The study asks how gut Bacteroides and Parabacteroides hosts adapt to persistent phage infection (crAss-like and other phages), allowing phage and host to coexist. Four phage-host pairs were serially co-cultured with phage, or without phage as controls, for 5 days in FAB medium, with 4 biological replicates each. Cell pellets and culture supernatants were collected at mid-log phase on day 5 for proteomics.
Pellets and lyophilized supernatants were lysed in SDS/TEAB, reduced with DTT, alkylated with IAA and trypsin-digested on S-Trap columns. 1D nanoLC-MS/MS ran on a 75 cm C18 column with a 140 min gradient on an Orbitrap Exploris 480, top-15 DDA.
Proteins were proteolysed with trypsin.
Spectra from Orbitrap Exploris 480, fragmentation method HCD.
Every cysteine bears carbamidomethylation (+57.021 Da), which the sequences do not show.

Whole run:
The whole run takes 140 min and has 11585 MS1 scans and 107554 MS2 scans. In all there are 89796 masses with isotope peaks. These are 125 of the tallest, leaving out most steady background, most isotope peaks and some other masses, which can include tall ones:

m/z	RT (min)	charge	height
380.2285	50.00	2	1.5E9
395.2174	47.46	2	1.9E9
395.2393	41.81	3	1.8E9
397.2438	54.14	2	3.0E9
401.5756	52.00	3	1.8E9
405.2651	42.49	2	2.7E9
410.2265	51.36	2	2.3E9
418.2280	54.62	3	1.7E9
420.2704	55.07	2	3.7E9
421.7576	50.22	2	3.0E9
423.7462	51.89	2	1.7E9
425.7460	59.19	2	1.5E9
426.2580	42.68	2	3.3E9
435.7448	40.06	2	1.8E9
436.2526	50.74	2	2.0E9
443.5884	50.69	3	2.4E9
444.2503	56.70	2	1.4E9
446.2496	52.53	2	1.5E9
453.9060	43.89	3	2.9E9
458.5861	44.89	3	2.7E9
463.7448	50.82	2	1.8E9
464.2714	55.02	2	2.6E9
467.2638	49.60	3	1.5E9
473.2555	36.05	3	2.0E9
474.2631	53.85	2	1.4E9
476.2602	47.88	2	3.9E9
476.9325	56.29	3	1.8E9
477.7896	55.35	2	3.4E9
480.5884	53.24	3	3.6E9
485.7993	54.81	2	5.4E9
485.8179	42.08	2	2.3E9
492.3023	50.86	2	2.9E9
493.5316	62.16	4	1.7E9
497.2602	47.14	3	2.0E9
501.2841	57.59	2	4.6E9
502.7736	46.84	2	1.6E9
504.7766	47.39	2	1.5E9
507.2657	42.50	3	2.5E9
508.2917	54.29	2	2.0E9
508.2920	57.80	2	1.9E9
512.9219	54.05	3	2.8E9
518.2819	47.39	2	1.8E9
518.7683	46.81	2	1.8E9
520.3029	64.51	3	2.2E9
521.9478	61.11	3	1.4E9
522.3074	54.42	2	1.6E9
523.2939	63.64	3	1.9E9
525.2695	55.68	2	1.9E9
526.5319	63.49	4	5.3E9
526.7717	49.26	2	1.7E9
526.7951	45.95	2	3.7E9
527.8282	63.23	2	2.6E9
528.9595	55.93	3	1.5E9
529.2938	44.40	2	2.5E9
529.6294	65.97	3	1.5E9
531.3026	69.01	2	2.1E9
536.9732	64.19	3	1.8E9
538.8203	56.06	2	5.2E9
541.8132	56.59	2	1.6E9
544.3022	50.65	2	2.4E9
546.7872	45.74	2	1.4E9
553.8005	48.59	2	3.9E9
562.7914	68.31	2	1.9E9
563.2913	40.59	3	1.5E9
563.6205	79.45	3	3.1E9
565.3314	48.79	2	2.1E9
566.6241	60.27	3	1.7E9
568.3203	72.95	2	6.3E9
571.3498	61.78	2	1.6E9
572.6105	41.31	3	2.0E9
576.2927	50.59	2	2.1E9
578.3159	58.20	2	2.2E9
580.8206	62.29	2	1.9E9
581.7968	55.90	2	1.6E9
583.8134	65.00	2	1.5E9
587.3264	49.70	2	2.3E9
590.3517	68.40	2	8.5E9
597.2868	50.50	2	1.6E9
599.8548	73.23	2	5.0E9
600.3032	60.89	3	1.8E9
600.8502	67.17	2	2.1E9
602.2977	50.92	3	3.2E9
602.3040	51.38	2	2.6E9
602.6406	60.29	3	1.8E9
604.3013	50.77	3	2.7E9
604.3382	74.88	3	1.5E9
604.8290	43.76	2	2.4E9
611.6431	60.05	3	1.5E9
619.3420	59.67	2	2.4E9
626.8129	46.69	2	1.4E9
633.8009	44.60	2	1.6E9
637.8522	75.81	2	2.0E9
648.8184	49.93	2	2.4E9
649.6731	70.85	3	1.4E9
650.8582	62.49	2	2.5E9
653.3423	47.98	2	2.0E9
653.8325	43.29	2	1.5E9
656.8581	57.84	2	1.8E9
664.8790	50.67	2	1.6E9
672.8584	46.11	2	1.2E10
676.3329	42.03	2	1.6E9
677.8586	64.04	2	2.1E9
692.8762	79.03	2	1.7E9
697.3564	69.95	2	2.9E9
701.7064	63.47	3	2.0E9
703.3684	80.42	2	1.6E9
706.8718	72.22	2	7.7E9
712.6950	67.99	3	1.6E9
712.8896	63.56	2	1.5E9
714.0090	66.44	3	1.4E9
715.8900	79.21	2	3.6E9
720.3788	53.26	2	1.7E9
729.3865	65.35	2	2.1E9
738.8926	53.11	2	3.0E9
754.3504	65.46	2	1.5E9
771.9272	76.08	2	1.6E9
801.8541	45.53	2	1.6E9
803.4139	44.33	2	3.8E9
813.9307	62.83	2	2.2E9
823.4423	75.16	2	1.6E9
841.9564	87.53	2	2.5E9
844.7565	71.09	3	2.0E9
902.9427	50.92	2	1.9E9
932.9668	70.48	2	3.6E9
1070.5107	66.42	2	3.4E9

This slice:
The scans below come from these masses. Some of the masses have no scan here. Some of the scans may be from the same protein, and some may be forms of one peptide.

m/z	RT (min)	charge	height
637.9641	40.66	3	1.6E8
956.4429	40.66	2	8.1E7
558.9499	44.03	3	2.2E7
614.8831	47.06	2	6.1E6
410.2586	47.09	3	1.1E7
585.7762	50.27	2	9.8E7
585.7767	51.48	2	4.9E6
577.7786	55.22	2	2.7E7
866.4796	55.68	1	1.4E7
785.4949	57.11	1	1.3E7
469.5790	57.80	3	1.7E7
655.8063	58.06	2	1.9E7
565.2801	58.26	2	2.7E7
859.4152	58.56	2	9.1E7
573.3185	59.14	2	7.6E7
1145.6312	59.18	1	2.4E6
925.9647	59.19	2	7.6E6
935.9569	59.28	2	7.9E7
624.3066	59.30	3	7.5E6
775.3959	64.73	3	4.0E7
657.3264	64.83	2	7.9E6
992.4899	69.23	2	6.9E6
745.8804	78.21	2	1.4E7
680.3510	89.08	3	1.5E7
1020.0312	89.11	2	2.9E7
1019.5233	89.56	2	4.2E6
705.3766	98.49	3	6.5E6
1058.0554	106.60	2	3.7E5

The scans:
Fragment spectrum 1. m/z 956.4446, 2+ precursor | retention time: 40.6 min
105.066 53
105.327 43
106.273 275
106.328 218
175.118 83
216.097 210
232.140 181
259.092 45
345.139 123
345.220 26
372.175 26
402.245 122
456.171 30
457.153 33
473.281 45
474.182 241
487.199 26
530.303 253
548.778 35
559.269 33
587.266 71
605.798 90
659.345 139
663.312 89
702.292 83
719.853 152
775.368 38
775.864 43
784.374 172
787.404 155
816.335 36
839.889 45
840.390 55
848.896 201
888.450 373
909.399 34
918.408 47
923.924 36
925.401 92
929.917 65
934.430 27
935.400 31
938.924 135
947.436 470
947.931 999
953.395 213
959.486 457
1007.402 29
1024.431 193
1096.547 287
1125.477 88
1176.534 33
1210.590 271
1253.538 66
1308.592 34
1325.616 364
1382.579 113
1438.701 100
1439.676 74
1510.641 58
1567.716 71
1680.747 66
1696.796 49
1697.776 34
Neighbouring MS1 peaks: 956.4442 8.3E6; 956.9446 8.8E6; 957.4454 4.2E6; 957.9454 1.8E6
Leading candidate: SQEEIDNHATQEGAGIGR
Probability correct: 99%
Source protein: TonB-dependent receptor (DWX27_14140, A0AAQ0LLZ6, Bacteroides intestinalis)
Interpreted peaks:
y(1)	175.118
y(2)	232.140
y(3)	345.220
y(4)	402.245
y(5)	473.281
y(6)	530.303
y(7)	659.345
y(8)	787.404
y(9)	888.450
y(10)	959.486
y(11)	1096.547
y(11)^2+	548.778
y(12)	1210.590
y(12)^2+	605.798
y(13)	1325.616
y(13)^2+	663.312
y(14)	1438.701
y(14)^2+	719.853
y(15)^2+	784.374
y(16)	1696.796
y(16)^2+	848.896
b(2)	216.097
b(3)	345.139
b(4)	474.182
b(5)	587.266
b(6)	702.292
b(7)	816.335
b(8)	953.395
b(9)	1024.431
b(10)	1125.477
b(11)	1253.538
b(12)	1382.579
b(14)	1510.641
b(16)	1680.747
y(13)-NH3	1308.592
y(15)-H2O^2+	775.368
y(15)-NH3^2+	775.864
y(16)-H2O^2+	839.889
y(16)-NH3^2+	840.390
b(4)-H2O	456.171
b(4)-NH3	457.153
b(9)-NH3	1007.402
a(5)	559.269
a(8)	925.401
precursor-H2O^2+	947.436
precursor-NH3^2+	947.931
int EE	259.092
int EEI	372.175
int EEID	487.199

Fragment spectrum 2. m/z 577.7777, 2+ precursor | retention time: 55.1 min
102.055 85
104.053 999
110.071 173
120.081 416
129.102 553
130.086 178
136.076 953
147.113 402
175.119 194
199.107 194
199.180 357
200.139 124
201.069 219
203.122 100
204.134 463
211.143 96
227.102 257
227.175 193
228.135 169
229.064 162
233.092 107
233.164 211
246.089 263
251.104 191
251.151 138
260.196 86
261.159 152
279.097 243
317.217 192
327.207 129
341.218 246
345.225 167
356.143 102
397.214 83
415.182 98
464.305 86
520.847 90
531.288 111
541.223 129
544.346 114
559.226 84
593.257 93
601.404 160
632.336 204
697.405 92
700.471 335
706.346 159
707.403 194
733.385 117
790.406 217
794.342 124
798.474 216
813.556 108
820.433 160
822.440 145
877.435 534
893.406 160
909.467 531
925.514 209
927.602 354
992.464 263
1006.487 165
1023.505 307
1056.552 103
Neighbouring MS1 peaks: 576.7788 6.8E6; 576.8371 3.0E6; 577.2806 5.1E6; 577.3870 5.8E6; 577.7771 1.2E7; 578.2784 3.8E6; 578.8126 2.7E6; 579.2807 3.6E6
Leading candidate: MNSDYNLIGK
Probability correct: 99%
Source protein: TonB-dependent receptor (DWX27_14140, A0AAQ0LLZ6, Bacteroides intestinalis)
Interpreted peaks:
y(1)	147.113
y(2)	204.134
y(3)	317.217
y(5)	544.346
y(6)	707.403
y(7)	822.440
y(8)	909.467
y(9)	1023.505
b(2)	246.089
y(1)-H2O	129.102
y(1)-NH3	130.086
y(9)-NH3	1006.487
b(2)-NH3	229.064
imm M	104.053
imm Y	136.076
Another precursor seems to contribute: ILNIVVVQKK (2+), giving b(2) 227.175, b(3) 341.218, y(5) 601.404, y(6) 700.471, y(7) 813.556, y(8) 927.602

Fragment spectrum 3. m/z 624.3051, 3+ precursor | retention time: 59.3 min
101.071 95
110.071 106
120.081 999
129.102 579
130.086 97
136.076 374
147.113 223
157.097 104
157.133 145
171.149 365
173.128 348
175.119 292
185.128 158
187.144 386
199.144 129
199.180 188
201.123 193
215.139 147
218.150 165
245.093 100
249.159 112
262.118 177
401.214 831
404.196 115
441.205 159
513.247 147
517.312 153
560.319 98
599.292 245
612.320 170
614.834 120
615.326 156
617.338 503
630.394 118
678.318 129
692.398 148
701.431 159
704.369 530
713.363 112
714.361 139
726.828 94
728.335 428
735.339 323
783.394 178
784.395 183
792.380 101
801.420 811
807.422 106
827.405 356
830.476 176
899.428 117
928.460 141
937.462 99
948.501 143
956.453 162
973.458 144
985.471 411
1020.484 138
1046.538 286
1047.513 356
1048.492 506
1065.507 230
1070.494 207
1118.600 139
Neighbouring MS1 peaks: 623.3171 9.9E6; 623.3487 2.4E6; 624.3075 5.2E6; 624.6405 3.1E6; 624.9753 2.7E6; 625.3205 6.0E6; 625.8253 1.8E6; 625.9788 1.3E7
Leading candidate: VPGMNITADGNPSGNATVR
Probability correct: 99%
Source protein: TonB-dependent receptor (DWX27_14140, A0AAQ0LLZ6, Bacteroides intestinalis)
Interpreted peaks:
y(1)	175.119
y(5)	560.319
y(6)	617.338
y(7)	704.369
y(8)	801.420
y(8)^2+	401.214
b(6)	612.320
b(7)	713.363
b(8)	784.395
b(9)	899.428
b(10)	956.453
b(11)	1070.494
a(10)	928.460
int PGMNI	513.247
Another precursor seems to contribute: FNGTVEYFNR (2+), giving b(2) 262.118, y(4) 599.292, y(5) 728.335, y(6) 827.405, y(8) 985.471

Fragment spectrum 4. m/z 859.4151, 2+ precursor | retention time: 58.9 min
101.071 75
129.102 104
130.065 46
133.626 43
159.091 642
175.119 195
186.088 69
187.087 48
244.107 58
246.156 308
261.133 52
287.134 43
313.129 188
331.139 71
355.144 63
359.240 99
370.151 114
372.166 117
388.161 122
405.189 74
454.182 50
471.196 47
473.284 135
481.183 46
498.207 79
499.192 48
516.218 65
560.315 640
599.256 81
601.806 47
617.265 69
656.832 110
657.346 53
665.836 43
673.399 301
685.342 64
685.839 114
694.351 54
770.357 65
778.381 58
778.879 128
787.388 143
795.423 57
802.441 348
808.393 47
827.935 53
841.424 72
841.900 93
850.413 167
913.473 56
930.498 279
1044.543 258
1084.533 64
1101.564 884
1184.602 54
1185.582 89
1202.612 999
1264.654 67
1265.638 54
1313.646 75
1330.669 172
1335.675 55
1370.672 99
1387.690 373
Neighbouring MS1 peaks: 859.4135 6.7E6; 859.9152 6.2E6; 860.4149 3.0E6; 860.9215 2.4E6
Leading candidate: GSWGQTGNQEISNIAR
Probability correct: 99%
Source protein: TonB-dependent receptor (DWX27_14140, A0AAQ0LLZ6, Bacteroides intestinalis)
Interpreted peaks:
y(1)	175.119
y(2)	246.156
y(3)	359.240
y(4)	473.284
y(5)	560.315
y(6)	673.399
y(7)	802.441
y(8)	930.498
y(9)	1044.543
y(10)	1101.564
y(11)	1202.612
y(11)^2+	601.806
y(12)	1330.669
y(12)^2+	665.836
y(13)	1387.690
y(13)^2+	694.351
y(14)^2+	787.388
b(3)	331.139
b(4)	388.161
b(5)	516.218
b(6)	617.265
y(8)-NH3	913.473
y(10)-NH3	1084.533
y(11)-H2O	1184.602
y(11)-NH3	1185.582
y(12)-NH3	1313.646
y(12)-H2O^2+	656.832
y(13)-NH3	1370.672
y(13)-H2O^2+	685.342
y(13)-NH3^2+	685.839
y(14)-H2O^2+	778.381
y(14)-NH3^2+	778.879
b(3)-H2O	313.129
b(4)-H2O	370.151
b(5)-H2O	498.207
b(5)-NH3	499.192
b(6)-H2O	599.256
precursor-H2O^2+	850.413
int GQ	186.088
int WG	244.107
int GQT	287.134
int WGQ	372.166
imm Q	101.071
imm W	159.091

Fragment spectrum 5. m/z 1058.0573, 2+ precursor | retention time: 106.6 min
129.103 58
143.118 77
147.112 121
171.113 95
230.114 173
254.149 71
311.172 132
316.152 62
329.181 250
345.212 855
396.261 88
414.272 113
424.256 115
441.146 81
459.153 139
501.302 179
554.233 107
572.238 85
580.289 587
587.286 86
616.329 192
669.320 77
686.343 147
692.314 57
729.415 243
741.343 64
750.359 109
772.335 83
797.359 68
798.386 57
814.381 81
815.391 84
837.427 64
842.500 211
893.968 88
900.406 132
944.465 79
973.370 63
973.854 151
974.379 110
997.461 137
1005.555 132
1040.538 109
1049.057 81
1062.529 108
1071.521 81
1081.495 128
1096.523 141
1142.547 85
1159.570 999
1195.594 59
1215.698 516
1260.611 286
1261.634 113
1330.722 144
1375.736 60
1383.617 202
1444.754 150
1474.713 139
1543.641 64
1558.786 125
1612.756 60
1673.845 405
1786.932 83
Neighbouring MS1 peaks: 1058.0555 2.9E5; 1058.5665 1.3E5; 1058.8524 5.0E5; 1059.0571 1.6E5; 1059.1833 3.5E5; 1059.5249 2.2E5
Leading candidate: GIGTLN[Deamidated]NNDPLYIIDGVPTK
Probability correct: 85%
Could also be: GIGTLNN[Deamidated]NDPLYIIDGVPTK, 15%
Source protein: TonB-dependent receptor (DWX27_14140, A0AAQ0LLZ6, Bacteroides intestinalis)
Interpreted peaks, taking the likeliest candidate:
y(1)	147.112
y(3)	345.212
y(5)	501.302
y(6)	616.329
y(7)	729.415
y(8)	842.500
y(9)	1005.555
y(11)	1215.698
y(12)	1330.722
y(13)	1444.754
y(15)	1673.845
y(15)^2+	837.427
y(16)	1786.932
y(16)^2+	893.968
b(2)	171.113
b(4)	329.181
b(9)	900.406
b(10)	997.461
y(1)-H2O	129.103
b(4)-H2O	311.172
b(5)-H2O	424.256
a(2)	143.118
precursor-H2O^2+	1049.057
int GVP	254.149

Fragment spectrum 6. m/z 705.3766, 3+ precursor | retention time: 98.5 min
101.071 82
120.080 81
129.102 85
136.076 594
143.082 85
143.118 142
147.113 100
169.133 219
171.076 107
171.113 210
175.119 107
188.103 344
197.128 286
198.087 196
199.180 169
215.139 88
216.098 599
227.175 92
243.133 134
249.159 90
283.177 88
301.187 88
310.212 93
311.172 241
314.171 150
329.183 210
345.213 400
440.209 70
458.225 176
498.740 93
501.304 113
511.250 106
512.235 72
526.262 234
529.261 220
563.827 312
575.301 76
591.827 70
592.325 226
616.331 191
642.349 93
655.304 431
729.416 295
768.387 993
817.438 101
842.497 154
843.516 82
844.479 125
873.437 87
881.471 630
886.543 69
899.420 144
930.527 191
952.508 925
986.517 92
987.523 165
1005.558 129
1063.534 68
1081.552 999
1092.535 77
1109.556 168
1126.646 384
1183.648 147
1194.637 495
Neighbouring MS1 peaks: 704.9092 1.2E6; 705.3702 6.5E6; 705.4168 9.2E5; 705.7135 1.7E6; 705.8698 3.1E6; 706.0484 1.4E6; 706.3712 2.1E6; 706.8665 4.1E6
Relative to scan 5, the neutral mass is about 0.99 Da lighter. The peaks in common include scan 5's b(4), y(1), y(3), y(5), y(6), y(7), y(8) and y(9). Moved by the same mass: that scan's b(9) to 899.420.
Leading candidate: GIGTLNNNDPLYIIDGVPTK
Probability correct: 99%
Source protein: TonB-dependent receptor (DWX27_14140, A0AAQ0LLZ6, Bacteroides intestinalis)
Interpreted peaks:
y(1)	147.113
y(3)	345.213
y(5)	501.304
y(6)	616.331
y(7)	729.416
y(8)	842.497
y(9)	1005.558
b(2)	171.113
b(4)	329.183
b(9)	899.420
b(11)	1109.556
y(1)-H2O	129.102
b(4)-H2O	311.172
b(11)-NH3	1092.535
a(2)	143.118
a(4)	301.187
imm Y	136.076
Another precursor seems to contribute: NTLEAIIESYTR (2+), giving y(1) 175.119, b(2) 216.098, b(4) 458.225, y(4) 526.262, b(5) 529.261, b(6) 642.349, y(5) 655.304, y(6) 768.387, y(7) 881.471, y(8) 952.508, y(9) 1081.552, y(10) 1194.637

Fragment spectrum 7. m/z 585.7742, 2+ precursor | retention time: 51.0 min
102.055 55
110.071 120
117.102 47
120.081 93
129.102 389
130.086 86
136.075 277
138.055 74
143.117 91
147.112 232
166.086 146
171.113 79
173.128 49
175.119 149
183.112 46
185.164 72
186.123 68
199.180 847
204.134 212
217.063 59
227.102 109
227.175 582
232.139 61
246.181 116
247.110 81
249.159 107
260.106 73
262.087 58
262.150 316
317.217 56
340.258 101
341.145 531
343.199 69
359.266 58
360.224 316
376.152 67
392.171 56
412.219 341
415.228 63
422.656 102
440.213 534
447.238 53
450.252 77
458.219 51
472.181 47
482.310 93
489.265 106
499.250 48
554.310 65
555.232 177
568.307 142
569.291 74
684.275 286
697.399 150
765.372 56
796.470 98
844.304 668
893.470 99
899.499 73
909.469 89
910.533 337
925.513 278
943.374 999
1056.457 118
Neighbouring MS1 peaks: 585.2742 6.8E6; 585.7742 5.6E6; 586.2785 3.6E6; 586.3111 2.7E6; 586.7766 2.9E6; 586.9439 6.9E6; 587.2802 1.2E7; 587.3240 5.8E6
Leading candidate: IIVCEYCGR at M+1
Probability correct: 90%
Source protein: C4-type zinc ribbon domain-containing protein (DWX27_05380, A0A3E4I7M2, Bacteroides intestinalis)
Interpreted peaks:
y(1)	175.119
y(2)	232.139
y(3)	392.171
y(4)	555.232
y(5)	684.275
y(6)	844.304
y(6)^2+	422.656
y(7)	943.374
y(8)	1056.457
b(2)	227.175
a(2)	199.180
imm E	102.055
imm Y	136.075
Another precursor seems to contribute: VM[Oxidation]EVSQPPIR (2+), giving b(2) 247.110, b(3) 376.152, y(4) 482.310, y(6) 697.399, y(7) 796.470, y(8) 925.513

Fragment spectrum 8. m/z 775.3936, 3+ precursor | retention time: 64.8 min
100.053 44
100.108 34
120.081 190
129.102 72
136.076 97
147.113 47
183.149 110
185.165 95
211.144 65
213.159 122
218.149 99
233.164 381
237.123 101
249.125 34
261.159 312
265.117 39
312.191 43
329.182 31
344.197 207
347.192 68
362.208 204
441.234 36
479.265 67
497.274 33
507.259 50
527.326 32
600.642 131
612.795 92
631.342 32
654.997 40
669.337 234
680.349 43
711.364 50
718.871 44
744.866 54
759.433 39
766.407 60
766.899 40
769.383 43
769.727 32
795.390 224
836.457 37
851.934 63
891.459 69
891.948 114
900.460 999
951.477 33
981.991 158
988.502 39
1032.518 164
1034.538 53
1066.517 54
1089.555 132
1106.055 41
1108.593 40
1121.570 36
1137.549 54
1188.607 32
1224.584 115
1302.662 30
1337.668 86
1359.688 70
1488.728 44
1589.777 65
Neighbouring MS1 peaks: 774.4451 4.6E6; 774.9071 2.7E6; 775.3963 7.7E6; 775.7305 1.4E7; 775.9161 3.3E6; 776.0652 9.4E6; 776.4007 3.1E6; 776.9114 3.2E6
Leading candidate: IFTYPITEGNVTNDKNAVEAK
Probability correct: 99%
Source protein: TonB-dependent receptor (DWX27_14140, A0AAQ0LLZ6, Bacteroides intestinalis)
Interpreted peaks:
y(1)	147.113
y(2)	218.149
y(3)	347.192
y(6)	631.342
y(7)	759.433
y(9)	988.502
y(10)	1089.555
y(11)	1188.607
y(12)	1302.662
y(13)	1359.688
y(13)^2+	680.349
y(14)	1488.728
y(14)^2+	744.866
y(15)	1589.777
y(15)^2+	795.390
y(16)^2+	851.934
y(17)^2+	900.460
y(18)^2+	981.991
y(18)^3+	654.997
y(19)^2+	1032.518
y(20)^2+	1106.055
b(2)	261.159
b(3)	362.208
b(7)	836.457
y(1)-H2O	129.102
y(3)-H2O	329.182
y(17)-H2O^2+	891.459
y(17)-NH3^2+	891.948
b(3)-H2O	344.197
b(4)-H2O	507.259
a(2)	233.164
precursor-H2O^3+	769.383
precursor-NH3^3+	769.727
int PI-CO	183.149
int PI	211.144
int TY-CO	237.123
int FT	249.125
int TY	265.117
int PIT	312.191
int PITE	441.234
imm F	120.081
imm Y	136.076
Another precursor seems to contribute: LVLSADDKEFVGTR (2+), giving b(2) 213.159, y(9) 1066.517, y(10) 1137.549, y(11) 1224.584, y(12) 1337.668

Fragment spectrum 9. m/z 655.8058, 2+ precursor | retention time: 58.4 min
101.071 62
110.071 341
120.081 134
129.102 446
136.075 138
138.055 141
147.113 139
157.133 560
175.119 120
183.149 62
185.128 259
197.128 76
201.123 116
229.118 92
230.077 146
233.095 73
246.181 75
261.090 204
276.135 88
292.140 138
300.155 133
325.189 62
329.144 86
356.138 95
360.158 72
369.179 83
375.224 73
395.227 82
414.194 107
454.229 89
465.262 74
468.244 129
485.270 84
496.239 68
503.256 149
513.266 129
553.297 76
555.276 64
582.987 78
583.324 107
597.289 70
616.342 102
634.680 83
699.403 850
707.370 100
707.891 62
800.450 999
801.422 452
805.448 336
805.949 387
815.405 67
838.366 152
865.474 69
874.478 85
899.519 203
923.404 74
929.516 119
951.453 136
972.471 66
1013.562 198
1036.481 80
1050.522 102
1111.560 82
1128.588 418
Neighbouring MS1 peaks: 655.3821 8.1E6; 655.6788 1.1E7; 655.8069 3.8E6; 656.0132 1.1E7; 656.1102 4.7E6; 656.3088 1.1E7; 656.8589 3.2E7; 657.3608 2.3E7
Leading candidate: MEVLNAEEYGR
Probability correct: 90%
Source protein: TonB-dependent receptor (DWX27_14140, A0AAQ0LLZ6, Bacteroides intestinalis)
Interpreted peaks:
y(1)	175.119
y(7)	838.366
y(8)	951.453
y(9)	1050.522
b(2)	261.090
b(3)	360.158
a(2)	233.095
imm Y	136.075
Another precursor seems to contribute: AM[Oxidation]HPVLEELKGQIGEAAR (3+), giving b(3) 356.138, y(5) 503.256, y(6) 616.342, y(8) 801.422, y(9) 929.516

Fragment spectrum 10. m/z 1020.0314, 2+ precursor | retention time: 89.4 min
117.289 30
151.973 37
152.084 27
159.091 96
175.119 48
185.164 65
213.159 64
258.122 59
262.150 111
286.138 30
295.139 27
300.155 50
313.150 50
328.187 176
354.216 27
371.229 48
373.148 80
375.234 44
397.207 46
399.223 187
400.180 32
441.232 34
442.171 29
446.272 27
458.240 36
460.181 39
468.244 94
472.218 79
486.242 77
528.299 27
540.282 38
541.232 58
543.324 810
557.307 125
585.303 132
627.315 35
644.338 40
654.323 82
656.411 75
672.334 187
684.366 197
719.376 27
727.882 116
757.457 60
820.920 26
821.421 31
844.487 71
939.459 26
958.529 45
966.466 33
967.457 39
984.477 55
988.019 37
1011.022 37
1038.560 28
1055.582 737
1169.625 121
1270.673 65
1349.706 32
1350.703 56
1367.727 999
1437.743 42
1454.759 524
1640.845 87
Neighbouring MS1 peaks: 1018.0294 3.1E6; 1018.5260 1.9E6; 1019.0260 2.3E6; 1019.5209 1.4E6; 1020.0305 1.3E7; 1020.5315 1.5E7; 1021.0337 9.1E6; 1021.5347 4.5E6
Leading candidate: VLDAWSPTNPNSTIPALSR
Probability correct: 99%
Source protein: TonB-dependent receptor (DWX27_14140, A0AAQ0LLZ6, Bacteroides intestinalis) (or a close relative)
Interpreted peaks:
y(1)	175.119
y(2)	262.150
y(3)	375.234
y(4)	446.272
y(5)	543.324
y(6)	656.411
y(7)	757.457
y(8)	844.487
y(9)	958.529
y(10)	1055.582
y(10)^2+	528.299
y(11)	1169.625
y(12)	1270.673
y(13)	1367.727
y(13)^2+	684.366
y(14)	1454.759
y(14)^2+	727.882
y(15)	1640.845
y(15)^2+	820.920
b(2)	213.159
b(3)	328.187
b(4)	399.223
b(5)	585.303
b(6)	672.334
b(9)	984.477
y(10)-NH3	1038.560
y(13)-H2O	1349.706
y(13)-NH3	1350.703
y(14)-NH3	1437.743
y(14)-NH3^2+	719.376
b(6)-H2O	654.323
b(9)-H2O	966.466
b(9)-NH3	967.457
a(2)	185.164
a(4)	371.229
a(5)	557.307
a(6)	644.338
precursor-H2O^2+	1011.022
int AW	258.122
int SPT	286.138
int PTN-H2O	295.139
int LDA	300.155
int PTN	313.150
int DAW	373.148
int SPTN	400.180
int DAWS	460.181
int WSPT	472.218
imm W	159.091
y(15)^2+ M+1	821.421

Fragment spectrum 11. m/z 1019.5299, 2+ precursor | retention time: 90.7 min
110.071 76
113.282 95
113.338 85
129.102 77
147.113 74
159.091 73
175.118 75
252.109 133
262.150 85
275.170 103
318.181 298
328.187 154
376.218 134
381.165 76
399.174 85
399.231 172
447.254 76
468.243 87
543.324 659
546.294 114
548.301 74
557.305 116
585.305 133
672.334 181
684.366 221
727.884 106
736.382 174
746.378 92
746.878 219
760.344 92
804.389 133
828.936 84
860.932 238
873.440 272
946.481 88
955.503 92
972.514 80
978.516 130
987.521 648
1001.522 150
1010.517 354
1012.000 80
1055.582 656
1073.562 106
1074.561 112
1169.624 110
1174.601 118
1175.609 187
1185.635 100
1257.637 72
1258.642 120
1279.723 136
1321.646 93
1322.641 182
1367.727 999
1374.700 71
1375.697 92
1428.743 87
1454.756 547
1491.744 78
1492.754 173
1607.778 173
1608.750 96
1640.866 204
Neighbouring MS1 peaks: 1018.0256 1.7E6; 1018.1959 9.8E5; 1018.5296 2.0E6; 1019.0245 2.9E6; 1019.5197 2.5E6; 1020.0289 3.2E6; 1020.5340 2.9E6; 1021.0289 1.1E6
Leading candidate: VLNAWSPTNPNSTIPALSR
Probability correct: 90%
Source protein: TonB-dependent receptor (DWX27_14140, A0AAQ0LLZ6, Bacteroides intestinalis)
Interpreted peaks:
y(1)	175.118
y(2)	262.150
y(5)	543.324
y(10)	1055.582
y(11)	1169.624
y(13)	1367.727
y(13)^2+	684.366
y(14)	1454.756
y(14)^2+	727.884
imm W	159.091
Another precursor seems to contribute: FGILDGLM[Oxidation]TTVHSTTATQK (2+), giving y(1) 147.113, y(2) 275.170, b(3) 318.181, y(3) 376.218, y(4) 447.254, b(5) 546.294, y(5) 548.301, y(7) 736.382, y(8) 873.440, y(9) 972.514, y(10) 1073.562, y(11) 1174.601, y(12) 1321.646, y(14) 1491.744

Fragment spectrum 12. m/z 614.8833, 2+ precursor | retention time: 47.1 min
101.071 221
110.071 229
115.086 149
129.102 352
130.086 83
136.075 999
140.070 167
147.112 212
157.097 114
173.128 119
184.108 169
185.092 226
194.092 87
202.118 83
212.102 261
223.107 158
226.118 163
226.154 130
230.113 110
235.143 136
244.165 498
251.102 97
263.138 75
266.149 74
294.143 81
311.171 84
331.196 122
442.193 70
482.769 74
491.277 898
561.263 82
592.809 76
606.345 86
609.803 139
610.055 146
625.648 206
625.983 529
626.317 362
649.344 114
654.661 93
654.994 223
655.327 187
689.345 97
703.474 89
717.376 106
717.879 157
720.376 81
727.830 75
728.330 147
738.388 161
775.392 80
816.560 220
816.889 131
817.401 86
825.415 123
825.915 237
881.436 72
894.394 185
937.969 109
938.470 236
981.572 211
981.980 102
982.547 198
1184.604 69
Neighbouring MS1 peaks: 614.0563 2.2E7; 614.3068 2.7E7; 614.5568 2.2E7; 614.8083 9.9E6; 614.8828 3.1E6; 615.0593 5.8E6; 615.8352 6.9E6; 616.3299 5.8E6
Leading candidate: AANGVIIITTKK
Probability correct: 70%
Could also be: AANGVILITTKK, 20%
Source protein: TonB-dependent receptor (DWX27_14140, A0AAQ0LLZ6, Bacteroides intestinalis)
Interpreted peaks, taking the likeliest candidate:
y(1)	147.112
y(6)	703.474
y(7)	816.560
y(1)-H2O	129.102
y(1)-NH3	130.086
a(2)	115.086

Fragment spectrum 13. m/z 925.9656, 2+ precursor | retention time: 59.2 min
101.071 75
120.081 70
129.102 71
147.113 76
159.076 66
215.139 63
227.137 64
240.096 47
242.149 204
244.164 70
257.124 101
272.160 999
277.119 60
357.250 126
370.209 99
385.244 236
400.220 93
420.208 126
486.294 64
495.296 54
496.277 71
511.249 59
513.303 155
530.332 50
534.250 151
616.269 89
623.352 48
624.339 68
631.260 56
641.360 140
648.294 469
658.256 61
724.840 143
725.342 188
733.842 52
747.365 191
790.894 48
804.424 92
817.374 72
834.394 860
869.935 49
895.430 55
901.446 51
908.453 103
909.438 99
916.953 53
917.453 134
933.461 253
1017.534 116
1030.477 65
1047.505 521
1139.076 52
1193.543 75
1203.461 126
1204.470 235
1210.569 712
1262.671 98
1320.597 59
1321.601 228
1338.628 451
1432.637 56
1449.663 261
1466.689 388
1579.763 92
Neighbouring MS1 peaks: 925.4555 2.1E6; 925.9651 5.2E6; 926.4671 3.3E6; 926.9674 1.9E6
Leading candidate: TGIIQQYNVSVNNGSEK
Probability correct: 99%
Source protein: TonB-dependent receptor (DWX27_14140, A0AAQ0LLZ6, Bacteroides intestinalis)
Interpreted peaks:
y(1)	147.113
y(4)	420.208
y(5)	534.250
y(6)	648.294
y(7)	747.365
y(8)	834.394
y(9)	933.461
y(10)	1047.505
y(11)	1210.569
y(12)	1338.628
y(13)	1466.689
y(13)^2+	733.842
y(14)	1579.763
b(2)	159.076
b(3)	272.160
b(4)	385.244
b(5)	513.303
b(6)	641.360
b(7)	804.424
b(9)	1017.534
y(1)-H2O	129.102
y(8)-NH3	817.374
y(10)-NH3	1030.477
y(11)-NH3	1193.543
y(12)-NH3	1321.601
y(13)-NH3	1449.663
y(13)-H2O^2+	724.840
b(5)-H2O	495.296
b(5)-NH3	496.277
b(6)-H2O	623.352
b(6)-NH3	624.339
b(8)-NH3	901.446
a(3)	244.164
a(4)	357.250
precursor-H2O^2+	916.953
precursor-NH3^2+	917.453
int IQ	242.149
int QQ	257.124
int IQQ	370.209
int NVSV	400.220
imm Q	101.071
y(13)-H2O^2+ M+1	725.342

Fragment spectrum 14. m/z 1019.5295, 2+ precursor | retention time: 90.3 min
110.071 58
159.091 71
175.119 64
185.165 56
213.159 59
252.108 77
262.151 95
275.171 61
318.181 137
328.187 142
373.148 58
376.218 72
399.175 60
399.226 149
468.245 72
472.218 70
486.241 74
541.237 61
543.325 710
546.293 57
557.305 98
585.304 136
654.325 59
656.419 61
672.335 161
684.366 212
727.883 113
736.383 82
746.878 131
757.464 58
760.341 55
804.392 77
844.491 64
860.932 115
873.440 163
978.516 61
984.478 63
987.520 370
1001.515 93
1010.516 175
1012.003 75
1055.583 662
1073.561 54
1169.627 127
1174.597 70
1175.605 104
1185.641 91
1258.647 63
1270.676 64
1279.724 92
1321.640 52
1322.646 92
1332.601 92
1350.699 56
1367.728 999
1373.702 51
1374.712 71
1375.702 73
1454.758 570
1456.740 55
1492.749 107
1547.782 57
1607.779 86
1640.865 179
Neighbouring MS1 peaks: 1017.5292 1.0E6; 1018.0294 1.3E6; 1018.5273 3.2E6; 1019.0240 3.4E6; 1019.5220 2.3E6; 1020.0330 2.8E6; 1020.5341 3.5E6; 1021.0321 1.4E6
Same precursor as scan 11 and at about the same time. Shared peaks include that scan's y(2), y(5), y(10), y(11), y(13), y(13)^2+, y(14) and y(14)^2+.
Leading candidate: VLNAWSPTNPNSTIPALSR
Probability correct: 90%
Source protein: TonB-dependent receptor (DWX27_14140, A0AAQ0LLZ6, Bacteroides intestinalis)
Interpreted peaks:
y(1)	175.119
y(2)	262.151
y(5)	543.325
y(7)	757.464
y(8)	844.491
y(10)	1055.583
y(11)	1169.627
y(12)	1270.676
y(13)	1367.728
y(13)^2+	684.366
y(14)	1454.758
y(14)^2+	727.883
b(2)	213.159
y(13)-NH3	1350.699
b(6)-NH3	654.325
a(2)	185.165
int STIP	399.226
int WSPT	472.218
imm W	159.091
Another precursor seems to contribute: FGILDGLM[Oxidation]TTVHSTTATQK (2+), giving y(2) 275.171, b(3) 318.181, y(3) 376.218, b(5) 546.293, y(7) 736.383, y(8) 873.440, y(10) 1073.561, y(12) 1321.640

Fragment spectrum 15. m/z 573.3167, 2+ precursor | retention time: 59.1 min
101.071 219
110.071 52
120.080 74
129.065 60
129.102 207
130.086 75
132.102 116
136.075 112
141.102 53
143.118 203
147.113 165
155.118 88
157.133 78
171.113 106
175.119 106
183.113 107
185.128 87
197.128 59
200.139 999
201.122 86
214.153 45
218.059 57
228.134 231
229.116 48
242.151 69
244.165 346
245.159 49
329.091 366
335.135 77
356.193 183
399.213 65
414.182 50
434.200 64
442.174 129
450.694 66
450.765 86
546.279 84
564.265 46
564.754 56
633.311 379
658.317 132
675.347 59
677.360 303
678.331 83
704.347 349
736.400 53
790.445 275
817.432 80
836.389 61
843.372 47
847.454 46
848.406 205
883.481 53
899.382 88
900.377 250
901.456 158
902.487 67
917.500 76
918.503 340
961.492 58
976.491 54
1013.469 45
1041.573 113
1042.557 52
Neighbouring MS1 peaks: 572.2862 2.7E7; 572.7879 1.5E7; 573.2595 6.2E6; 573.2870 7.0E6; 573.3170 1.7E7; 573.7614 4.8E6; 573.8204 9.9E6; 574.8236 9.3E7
Leading candidate: NIQLGYNVPK
Probability correct: 99%
Source protein: TonB-dependent receptor (DWX27_14140, A0AAQ0LLZ6, Bacteroides intestinalis)
Interpreted peaks:
y(1)	147.113
y(2)	244.165
y(6)	677.360
y(7)	790.445
y(8)	918.503
b(2)	228.134
b(3)	356.193
y(1)-H2O	129.102
y(1)-NH3	130.086
a(2)	200.139
int GYN	335.135
int GYNV	434.200
imm Q	101.071
imm Y	136.075

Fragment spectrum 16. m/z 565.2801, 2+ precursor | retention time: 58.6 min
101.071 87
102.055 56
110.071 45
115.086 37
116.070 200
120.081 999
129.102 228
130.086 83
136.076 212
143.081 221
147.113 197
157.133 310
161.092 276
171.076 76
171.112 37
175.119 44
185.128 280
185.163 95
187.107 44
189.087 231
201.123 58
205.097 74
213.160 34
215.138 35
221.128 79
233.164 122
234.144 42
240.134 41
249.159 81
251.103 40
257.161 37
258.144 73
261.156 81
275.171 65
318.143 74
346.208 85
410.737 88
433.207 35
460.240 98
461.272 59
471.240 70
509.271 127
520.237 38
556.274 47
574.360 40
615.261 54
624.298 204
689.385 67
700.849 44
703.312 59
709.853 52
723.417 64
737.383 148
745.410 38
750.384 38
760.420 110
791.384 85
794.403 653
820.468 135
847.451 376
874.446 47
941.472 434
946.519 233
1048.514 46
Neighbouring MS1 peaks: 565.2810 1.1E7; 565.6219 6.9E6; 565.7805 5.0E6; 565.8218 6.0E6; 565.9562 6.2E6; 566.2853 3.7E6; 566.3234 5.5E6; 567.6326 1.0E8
Leading candidate: STFGLDYAQK
Probability correct: 99%
Source protein: TonB-dependent receptor (DWX27_14140, A0AAQ0LLZ6, Bacteroides intestinalis)
Interpreted peaks:
y(1)	147.113
y(2)	275.171
y(3)	346.208
y(4)	509.271
y(5)	624.298
y(6)	737.383
y(7)	794.403
y(8)	941.472
y(8)^2+	471.240
b(2)	189.087
y(1)-H2O	129.102
y(1)-NH3	130.086
y(2)-H2O	257.161
y(2)-NH3	258.144
b(2)-H2O	171.076
b(3)-H2O	318.143
a(2)	161.092
precursor-H2O^2+	556.274
int GL	171.112
int FG	205.097
int FGLD	433.207
imm Q	101.071
imm F	120.081
imm Y	136.076
Another precursor seems to contribute: ALVSADITVNK (2+), giving b(2) 185.128, y(2) 261.156, y(4) 461.272, y(5) 574.360, y(6) 689.385, y(7) 760.420, y(8) 847.451, y(9) 946.519

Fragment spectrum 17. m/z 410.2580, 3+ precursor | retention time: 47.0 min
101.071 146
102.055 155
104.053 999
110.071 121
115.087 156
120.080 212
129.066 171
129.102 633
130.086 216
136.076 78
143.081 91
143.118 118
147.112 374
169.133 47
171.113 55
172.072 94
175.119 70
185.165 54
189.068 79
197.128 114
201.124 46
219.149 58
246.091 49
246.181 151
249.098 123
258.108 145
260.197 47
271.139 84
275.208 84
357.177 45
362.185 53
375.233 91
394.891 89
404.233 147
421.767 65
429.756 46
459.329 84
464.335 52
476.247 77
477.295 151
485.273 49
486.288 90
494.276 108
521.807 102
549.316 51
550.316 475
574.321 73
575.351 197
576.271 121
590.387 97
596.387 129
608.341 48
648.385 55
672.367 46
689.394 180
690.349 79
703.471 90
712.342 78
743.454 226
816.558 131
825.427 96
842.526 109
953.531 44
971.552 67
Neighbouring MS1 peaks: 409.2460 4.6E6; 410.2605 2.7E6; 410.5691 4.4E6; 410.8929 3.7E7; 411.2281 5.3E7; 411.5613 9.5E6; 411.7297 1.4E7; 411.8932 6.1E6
Leading candidate: AANGVIIITTKK
Probability correct: 75%
Could also be: AANGVILITTKK, 20%
Source protein: TonB-dependent receptor (DWX27_14140, A0AAQ0LLZ6, Bacteroides intestinalis)
Interpreted peaks, taking the likeliest candidate:
y(1)	147.112
y(2)	275.208
y(5)	590.387
y(6)	703.471
y(7)	816.558
b(2)	143.081
y(1)-H2O	129.102
y(1)-NH3	130.086
a(2)	115.087
Another precursor seems to contribute: MGAEVFHALKK (3+), giving b(2) 189.068, y(4) 459.329, y(5) 596.387, y(6) 743.454, y(7) 842.526

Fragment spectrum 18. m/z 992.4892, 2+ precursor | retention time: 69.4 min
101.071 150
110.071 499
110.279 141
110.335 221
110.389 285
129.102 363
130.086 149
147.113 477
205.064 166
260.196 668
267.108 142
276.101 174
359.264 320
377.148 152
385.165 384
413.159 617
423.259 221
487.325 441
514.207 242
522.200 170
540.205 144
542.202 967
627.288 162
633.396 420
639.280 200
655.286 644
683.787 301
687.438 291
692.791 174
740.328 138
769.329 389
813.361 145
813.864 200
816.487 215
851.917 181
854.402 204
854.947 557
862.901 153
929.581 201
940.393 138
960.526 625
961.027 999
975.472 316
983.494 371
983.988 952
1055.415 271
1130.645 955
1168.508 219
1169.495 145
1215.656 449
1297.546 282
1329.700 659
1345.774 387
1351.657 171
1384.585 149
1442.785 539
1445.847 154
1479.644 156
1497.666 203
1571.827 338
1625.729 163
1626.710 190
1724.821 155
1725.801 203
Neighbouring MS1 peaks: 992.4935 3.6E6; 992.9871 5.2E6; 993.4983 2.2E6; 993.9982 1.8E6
Leading candidate: no confident match

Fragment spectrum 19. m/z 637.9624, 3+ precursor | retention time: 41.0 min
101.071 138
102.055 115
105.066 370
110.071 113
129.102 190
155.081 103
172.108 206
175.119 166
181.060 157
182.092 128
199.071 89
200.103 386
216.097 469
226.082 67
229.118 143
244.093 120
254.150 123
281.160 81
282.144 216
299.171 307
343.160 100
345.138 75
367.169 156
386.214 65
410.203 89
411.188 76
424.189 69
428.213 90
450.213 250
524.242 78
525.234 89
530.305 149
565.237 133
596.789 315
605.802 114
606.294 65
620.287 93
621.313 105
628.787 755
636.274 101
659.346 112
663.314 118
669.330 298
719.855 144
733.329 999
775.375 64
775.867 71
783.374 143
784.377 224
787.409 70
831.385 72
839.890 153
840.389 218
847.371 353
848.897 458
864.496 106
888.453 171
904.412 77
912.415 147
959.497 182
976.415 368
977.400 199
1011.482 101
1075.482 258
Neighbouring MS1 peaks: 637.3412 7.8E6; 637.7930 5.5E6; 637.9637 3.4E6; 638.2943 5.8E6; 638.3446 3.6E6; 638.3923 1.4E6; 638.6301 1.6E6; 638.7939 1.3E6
Same neutral mass as scan 1, in a different charge state and at about the same time. Recurring here: that scan's y(8), y(9), y(10), y(12)^2+, y(13)^2+, y(14)^2+, y(15)^2+ and y(16)^2+.
Leading candidate: SQEEIDNHATQEGAGIGR
Probability correct: 99%
Source protein: TonB-dependent receptor (DWX27_14140, A0AAQ0LLZ6, Bacteroides intestinalis)
Interpreted peaks:
y(1)	175.119
y(6)	530.305
y(7)	659.346
y(8)	787.409
y(9)	888.453
y(10)	959.497
y(12)^2+	605.802
y(13)^2+	663.314
y(14)^2+	719.855
y(15)^2+	784.377
y(16)^2+	848.897
b(2)	216.097
b(3)	345.138
y(12)-H2O^2+	596.789
y(15)-H2O^2+	775.375
y(15)-NH3^2+	775.867
y(16)-H2O^2+	839.890
y(16)-NH3^2+	840.389
y(17)-NH3^2+	904.412
b(2)-NH3	199.071
int IDN	343.160
imm Q	101.071
imm E	102.055
imm H	110.071
Another precursor seems to contribute: QAVENPADGAM[Oxidation]R (2+), giving b(2) 200.103, b(3) 299.171, b(4) 428.213, y(4) 450.213, y(5) 565.237, y(6) 636.274, y(7) 733.329, y(8) 847.371, y(9) 976.415, y(10) 1075.482

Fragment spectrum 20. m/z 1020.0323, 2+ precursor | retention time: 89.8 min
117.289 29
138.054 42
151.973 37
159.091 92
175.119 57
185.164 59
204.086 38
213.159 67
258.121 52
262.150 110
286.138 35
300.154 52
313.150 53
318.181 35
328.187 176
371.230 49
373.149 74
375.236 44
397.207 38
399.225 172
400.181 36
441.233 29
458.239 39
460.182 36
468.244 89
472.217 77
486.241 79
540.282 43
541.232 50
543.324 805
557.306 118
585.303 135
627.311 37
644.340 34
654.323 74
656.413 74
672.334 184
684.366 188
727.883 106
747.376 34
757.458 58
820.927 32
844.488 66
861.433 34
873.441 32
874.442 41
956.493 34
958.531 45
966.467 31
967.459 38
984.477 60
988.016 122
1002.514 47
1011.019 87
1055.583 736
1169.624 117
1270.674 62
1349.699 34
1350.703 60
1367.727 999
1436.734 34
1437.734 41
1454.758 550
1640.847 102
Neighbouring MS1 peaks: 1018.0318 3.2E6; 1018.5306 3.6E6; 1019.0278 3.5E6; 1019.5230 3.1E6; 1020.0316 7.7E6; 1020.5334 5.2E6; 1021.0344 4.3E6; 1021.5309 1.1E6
The same precursor as scan 10 and at about the same time. The peaks in common include scan 10's y(11), y(12), y(13), y(13)^2+, y(14), y(14)^2+, y(15) and y(15)^2+.
Leading candidate: VLDAWSPTNPNSTIPALSR
Probability correct: 99%
Source protein: TonB-dependent receptor (DWX27_14140, A0AAQ0LLZ6, Bacteroides intestinalis) (or a close relative)
Interpreted peaks:
y(1)	175.119
y(2)	262.150
y(3)	375.236
y(5)	543.324
y(6)	656.413
y(7)	757.458
y(8)	844.488
y(9)	958.531
y(10)	1055.583
y(11)	1169.624
y(12)	1270.674
y(13)	1367.727
y(13)^2+	684.366
y(14)	1454.758
y(14)^2+	727.883
y(15)	1640.847
y(15)^2+	820.927
b(2)	213.159
b(3)	328.187
b(4)	399.225
b(5)	585.303
b(6)	672.334
b(9)	984.477
y(13)-NH3	1350.703
y(14)-NH3	1437.734
b(6)-H2O	654.323
b(9)-H2O	966.467
b(9)-NH3	967.459
a(2)	185.164
a(4)	371.230
a(5)	557.306
a(6)	644.340
precursor-H2O^2+	1011.019
int AW	258.121
int SPT	286.138
int LDA	300.154
int PTN	313.150
int DAW	373.149
int SPTN	400.181
int DAWS	460.182
int WSPT	472.217
imm W	159.091

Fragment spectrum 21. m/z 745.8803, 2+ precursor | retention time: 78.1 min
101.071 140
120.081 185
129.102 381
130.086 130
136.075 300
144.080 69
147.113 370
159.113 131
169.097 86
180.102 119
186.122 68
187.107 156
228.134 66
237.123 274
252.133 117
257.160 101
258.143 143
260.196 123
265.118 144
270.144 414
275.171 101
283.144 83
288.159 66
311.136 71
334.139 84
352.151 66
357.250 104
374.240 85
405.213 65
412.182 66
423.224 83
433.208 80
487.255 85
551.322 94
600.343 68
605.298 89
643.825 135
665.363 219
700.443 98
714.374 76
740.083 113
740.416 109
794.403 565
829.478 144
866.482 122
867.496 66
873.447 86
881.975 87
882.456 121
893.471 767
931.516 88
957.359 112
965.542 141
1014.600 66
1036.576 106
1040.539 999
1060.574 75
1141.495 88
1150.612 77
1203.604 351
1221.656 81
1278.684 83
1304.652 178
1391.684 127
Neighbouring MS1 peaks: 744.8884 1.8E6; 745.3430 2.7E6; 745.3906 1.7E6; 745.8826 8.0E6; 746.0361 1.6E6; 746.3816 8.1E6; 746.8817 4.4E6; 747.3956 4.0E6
Leading candidate: VSTYFVENGSFLK
Probability correct: 99%
Source protein: TonB-dependent receptor (DWX27_14140, A0AAQ0LLZ6, Bacteroides intestinalis)
Interpreted peaks:
y(1)	147.113
y(2)	260.196
y(5)	551.322
y(6)	665.363
y(7)	794.403
y(8)	893.471
y(9)	1040.539
y(10)	1203.604
y(11)	1304.652
y(12)	1391.684
b(2)	187.107
b(3)	288.159
y(1)-H2O	129.102
y(1)-NH3	130.086
y(11)-H2O^2+	643.825
b(2)-H2O	169.097
b(3)-H2O	270.144
b(4)-H2O	433.208
a(2)	159.113
int TY-CO	237.123
int TY	265.118
int STY-H2O	334.139
int STY	352.151
int GSFL	405.213
imm F	120.081
imm Y	136.075

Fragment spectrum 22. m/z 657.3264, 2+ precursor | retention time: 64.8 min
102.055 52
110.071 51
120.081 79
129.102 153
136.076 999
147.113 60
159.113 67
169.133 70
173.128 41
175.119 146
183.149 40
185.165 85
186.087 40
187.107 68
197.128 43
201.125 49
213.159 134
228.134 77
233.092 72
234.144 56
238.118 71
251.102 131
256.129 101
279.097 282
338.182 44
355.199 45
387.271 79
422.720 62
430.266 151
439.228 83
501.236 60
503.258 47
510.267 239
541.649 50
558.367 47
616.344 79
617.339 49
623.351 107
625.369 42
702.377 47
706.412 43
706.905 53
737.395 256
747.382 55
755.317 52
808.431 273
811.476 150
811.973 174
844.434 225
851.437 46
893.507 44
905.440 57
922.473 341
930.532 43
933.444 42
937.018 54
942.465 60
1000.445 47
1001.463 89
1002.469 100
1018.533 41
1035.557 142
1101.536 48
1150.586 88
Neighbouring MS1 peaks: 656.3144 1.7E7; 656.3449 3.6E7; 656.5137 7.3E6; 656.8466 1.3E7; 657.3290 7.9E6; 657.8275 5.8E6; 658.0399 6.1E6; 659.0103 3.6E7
Leading candidate: YDLNANIATYR
Probability correct: 99%
Source protein: TonB-dependent receptor (DWX27_14140, A0AAQ0LLZ6, Bacteroides intestinalis)
Interpreted peaks:
y(1)	175.119
y(2)	338.182
y(3)	439.228
y(4)	510.267
y(5)	623.351
y(6)	737.395
y(7)	808.431
y(8)	922.473
y(9)	1035.557
y(10)	1150.586
b(2)	279.097
y(8)-NH3	905.440
y(9)-NH3	1018.533
a(2)	251.102
int NA	186.087
int LN	228.134
imm Y	136.076
Another precursor seems to contribute: ATTVPVGEDQEPMLEQAR (3+), giving y(4) 503.258, y(5) 616.344, y(6) 747.382, y(7) 844.434, y(9) 1101.536

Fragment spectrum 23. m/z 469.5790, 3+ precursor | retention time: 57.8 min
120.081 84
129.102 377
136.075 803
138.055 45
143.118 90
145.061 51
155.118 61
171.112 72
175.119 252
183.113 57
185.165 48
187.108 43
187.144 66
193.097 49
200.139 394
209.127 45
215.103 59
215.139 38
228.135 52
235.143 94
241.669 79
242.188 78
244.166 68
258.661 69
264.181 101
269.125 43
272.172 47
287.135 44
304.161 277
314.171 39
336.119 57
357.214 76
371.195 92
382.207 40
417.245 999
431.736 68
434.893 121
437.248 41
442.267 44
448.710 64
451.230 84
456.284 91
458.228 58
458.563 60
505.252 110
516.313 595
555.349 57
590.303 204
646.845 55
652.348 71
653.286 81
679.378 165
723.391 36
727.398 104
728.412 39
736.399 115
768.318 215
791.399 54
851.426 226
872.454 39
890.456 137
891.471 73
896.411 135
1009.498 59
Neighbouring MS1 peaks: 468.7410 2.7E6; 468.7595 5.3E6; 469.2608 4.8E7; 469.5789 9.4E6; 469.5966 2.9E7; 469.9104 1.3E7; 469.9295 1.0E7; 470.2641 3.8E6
Leading candidate: NIGIIKDSDFER
Probability correct: 99%
Source protein: TonB-dependent receptor (DWX27_14140, A0AAQ0LLZ6, Bacteroides intestinalis)
Interpreted peaks:
y(1)	175.119
y(2)	304.161
y(3)	451.230
y(5)	653.286
y(6)	768.318
y(7)	896.411
y(7)^2+	448.710
y(8)	1009.498
y(8)^2+	505.252
y(10)^2+	590.303
y(11)^2+	646.845
b(2)	228.135
y(2)-NH3	287.135
a(2)	200.139
int IKD	357.214
imm F	120.081

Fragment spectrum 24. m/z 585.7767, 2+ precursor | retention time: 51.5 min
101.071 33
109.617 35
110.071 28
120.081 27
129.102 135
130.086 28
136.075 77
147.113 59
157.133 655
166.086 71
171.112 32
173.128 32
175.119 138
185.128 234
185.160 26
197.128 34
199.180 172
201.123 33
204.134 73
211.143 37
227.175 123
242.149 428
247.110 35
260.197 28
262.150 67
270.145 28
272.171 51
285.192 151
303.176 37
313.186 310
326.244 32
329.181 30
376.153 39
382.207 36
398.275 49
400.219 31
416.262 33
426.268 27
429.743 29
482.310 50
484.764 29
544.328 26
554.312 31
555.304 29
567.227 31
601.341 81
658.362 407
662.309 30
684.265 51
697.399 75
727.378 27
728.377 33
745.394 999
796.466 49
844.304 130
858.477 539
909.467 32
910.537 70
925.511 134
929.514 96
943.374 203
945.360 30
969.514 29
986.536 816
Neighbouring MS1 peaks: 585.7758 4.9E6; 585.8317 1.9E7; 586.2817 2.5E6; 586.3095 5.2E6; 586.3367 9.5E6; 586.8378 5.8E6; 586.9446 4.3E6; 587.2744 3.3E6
Relative to scan 2, this peptide measures about 16.00 Da heavier. Shared peaks include that scan's y(1), y(2) and y(8).
Leading candidate: M[Oxidation]NSDYNLIGK
Probability correct: 60%
Could also be: IIVCEYCGR at M+1, 5%
Source protein: TonB-dependent receptor (DWX27_14140, A0AAQ0LLZ6, Bacteroides intestinalis), if the peptide is right
Interpreted peaks, taking the likeliest candidate:
y(1)	147.113
y(2)	204.134
y(8)	909.467
y(1)-H2O	129.102
y(1)-NH3	130.086
imm Y	136.075
Another precursor seems to contribute: AIGALSGGQLQR (2+), giving y(1) 175.119, b(2) 185.128, b(3) 242.149, y(2) 303.176, b(4) 313.186, y(3) 416.262, b(5) 426.268, y(5) 601.341, y(6) 658.362, y(7) 745.394, y(8) 858.477, y(9) 929.514, y(10) 986.536

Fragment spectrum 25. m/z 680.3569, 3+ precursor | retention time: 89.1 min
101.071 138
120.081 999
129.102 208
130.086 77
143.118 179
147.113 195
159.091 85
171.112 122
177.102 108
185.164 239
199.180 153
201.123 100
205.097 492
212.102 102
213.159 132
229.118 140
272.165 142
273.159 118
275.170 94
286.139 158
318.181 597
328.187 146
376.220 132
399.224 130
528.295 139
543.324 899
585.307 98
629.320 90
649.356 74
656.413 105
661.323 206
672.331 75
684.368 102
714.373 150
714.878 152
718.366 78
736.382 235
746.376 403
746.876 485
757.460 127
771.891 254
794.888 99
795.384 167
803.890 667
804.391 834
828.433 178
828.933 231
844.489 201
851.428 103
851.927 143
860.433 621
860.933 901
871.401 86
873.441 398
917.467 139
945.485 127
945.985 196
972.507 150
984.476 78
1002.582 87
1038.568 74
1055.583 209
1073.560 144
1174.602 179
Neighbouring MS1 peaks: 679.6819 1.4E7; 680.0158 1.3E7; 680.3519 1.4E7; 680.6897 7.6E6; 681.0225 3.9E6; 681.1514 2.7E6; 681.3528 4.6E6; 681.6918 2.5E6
Same neutral mass as scan 10, in a different charge state and at about the same time. The peaks in common include that scan's b(9), y(5), y(6), y(7), y(8), y(10), y(10)^2+ and y(13)^2+.
Leading candidate: VLDAWSPTNPNSTIPALSR
Probability correct: 99%
Source protein: TonB-dependent receptor (DWX27_14140, A0AAQ0LLZ6, Bacteroides intestinalis) (or a close relative)
Interpreted peaks:
y(5)	543.324
y(5)^2+	272.165
y(6)	656.413
y(7)	757.460
y(8)	844.489
y(10)	1055.583
y(10)^2+	528.295
y(13)^2+	684.368
b(2)	213.159
b(3)	328.187
b(4)	399.224
b(5)	585.307
b(6)	672.331
b(9)	984.476
y(10)-NH3	1038.568
a(2)	185.164
int SPT	286.139
imm W	159.091
Another precursor seems to contribute: FGILDGLM[Oxidation]TTVHSTTATQK (3+), giving y(1) 147.113, b(2) 205.097, y(2) 275.170, b(3) 318.181, y(3) 376.220, y(7) 736.382, y(8) 873.441, y(9) 972.507, y(10) 1073.560, y(11) 1174.602

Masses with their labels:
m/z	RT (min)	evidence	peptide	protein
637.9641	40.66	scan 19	SQEEIDNHATQEGAGIGR	TonB-dependent receptor (A0AAQ0LLZ6)
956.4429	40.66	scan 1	SQEEIDNHATQEGAGIGR	TonB-dependent receptor (A0AAQ0LLZ6)
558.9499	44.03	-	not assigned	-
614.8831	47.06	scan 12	AANGVIIITTKK (I or L uncertain)	TonB-dependent receptor (A0AAQ0LLZ6)
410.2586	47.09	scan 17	AANGVIIITTKK (I or L uncertain)	TonB-dependent receptor (A0AAQ0LLZ6)
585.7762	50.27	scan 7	IIVCEYCGR at M+1	C4-type zinc ribbon domain-containing protein (A0A3E4I7M2)
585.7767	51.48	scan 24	M[Oxidation]NSDYNLIGK (uncertain)	TonB-dependent receptor (A0AAQ0LLZ6), if the peptide is right
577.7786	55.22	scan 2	MNSDYNLIGK	TonB-dependent receptor (A0AAQ0LLZ6)
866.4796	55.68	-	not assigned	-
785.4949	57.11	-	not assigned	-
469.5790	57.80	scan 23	NIGIIKDSDFER	TonB-dependent receptor (A0AAQ0LLZ6)
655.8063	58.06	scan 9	MEVLNAEEYGR	TonB-dependent receptor (A0AAQ0LLZ6)
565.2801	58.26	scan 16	STFGLDYAQK	TonB-dependent receptor (A0AAQ0LLZ6)
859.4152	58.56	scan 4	GSWGQTGNQEISNIAR	TonB-dependent receptor (A0AAQ0LLZ6)
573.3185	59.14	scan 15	NIQLGYNVPK	TonB-dependent receptor (A0AAQ0LLZ6)
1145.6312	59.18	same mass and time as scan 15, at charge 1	NIQLGYNVPK	TonB-dependent receptor (A0AAQ0LLZ6)
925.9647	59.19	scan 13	TGIIQQYNVSVNNGSEK	TonB-dependent receptor (A0AAQ0LLZ6)
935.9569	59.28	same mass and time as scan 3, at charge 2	VPGMNITADGNPSGNATVR	TonB-dependent receptor (A0AAQ0LLZ6)
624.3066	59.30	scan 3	VPGMNITADGNPSGNATVR	TonB-dependent receptor (A0AAQ0LLZ6)
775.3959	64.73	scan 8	IFTYPITEGNVTNDKNAVEAK	TonB-dependent receptor (A0AAQ0LLZ6)
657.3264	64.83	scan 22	YDLNANIATYR	TonB-dependent receptor (A0AAQ0LLZ6)
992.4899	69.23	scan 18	not assigned	-
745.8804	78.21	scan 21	VSTYFVENGSFLK	TonB-dependent receptor (A0AAQ0LLZ6)
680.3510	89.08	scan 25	VLDAWSPTNPNSTIPALSR	TonB-dependent receptor (A0AAQ0LLZ6) (or a close relative)
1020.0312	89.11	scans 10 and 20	VLDAWSPTNPNSTIPALSR	TonB-dependent receptor (A0AAQ0LLZ6) (or a close relative)
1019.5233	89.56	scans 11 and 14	VLNAWSPTNPNSTIPALSR	TonB-dependent receptor (A0AAQ0LLZ6)
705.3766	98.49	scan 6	GIGTLNNNDPLYIIDGVPTK	TonB-dependent receptor (A0AAQ0LLZ6)
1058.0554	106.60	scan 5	GIGTLN[Deamidated]NNDPLYIIDGVPTK (site uncertain)	TonB-dependent receptor (A0AAQ0LLZ6)

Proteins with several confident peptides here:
- Scans 1, 2, 3, 4, 5, 6, 8, 9, 10, 11, 12, 13, 14, 15, 16, 17, 19, 20, 21, 22, 23 and 25: 16 peptides of TonB-dependent receptor (DWX27_14140, A0AAQ0LLZ6, Bacteroides intestinalis). These scans cover residues 146-164, 167-186, 216-227, 250-260, 323-339, 351-362, 367-376, 466-475, 479-499, 640-655, 781-791, 834-851, 930-948, 957-969 and 972-981 of its 1035 residues. 1 of the peptides could also come from a close relative. Scan 24 may belong here too.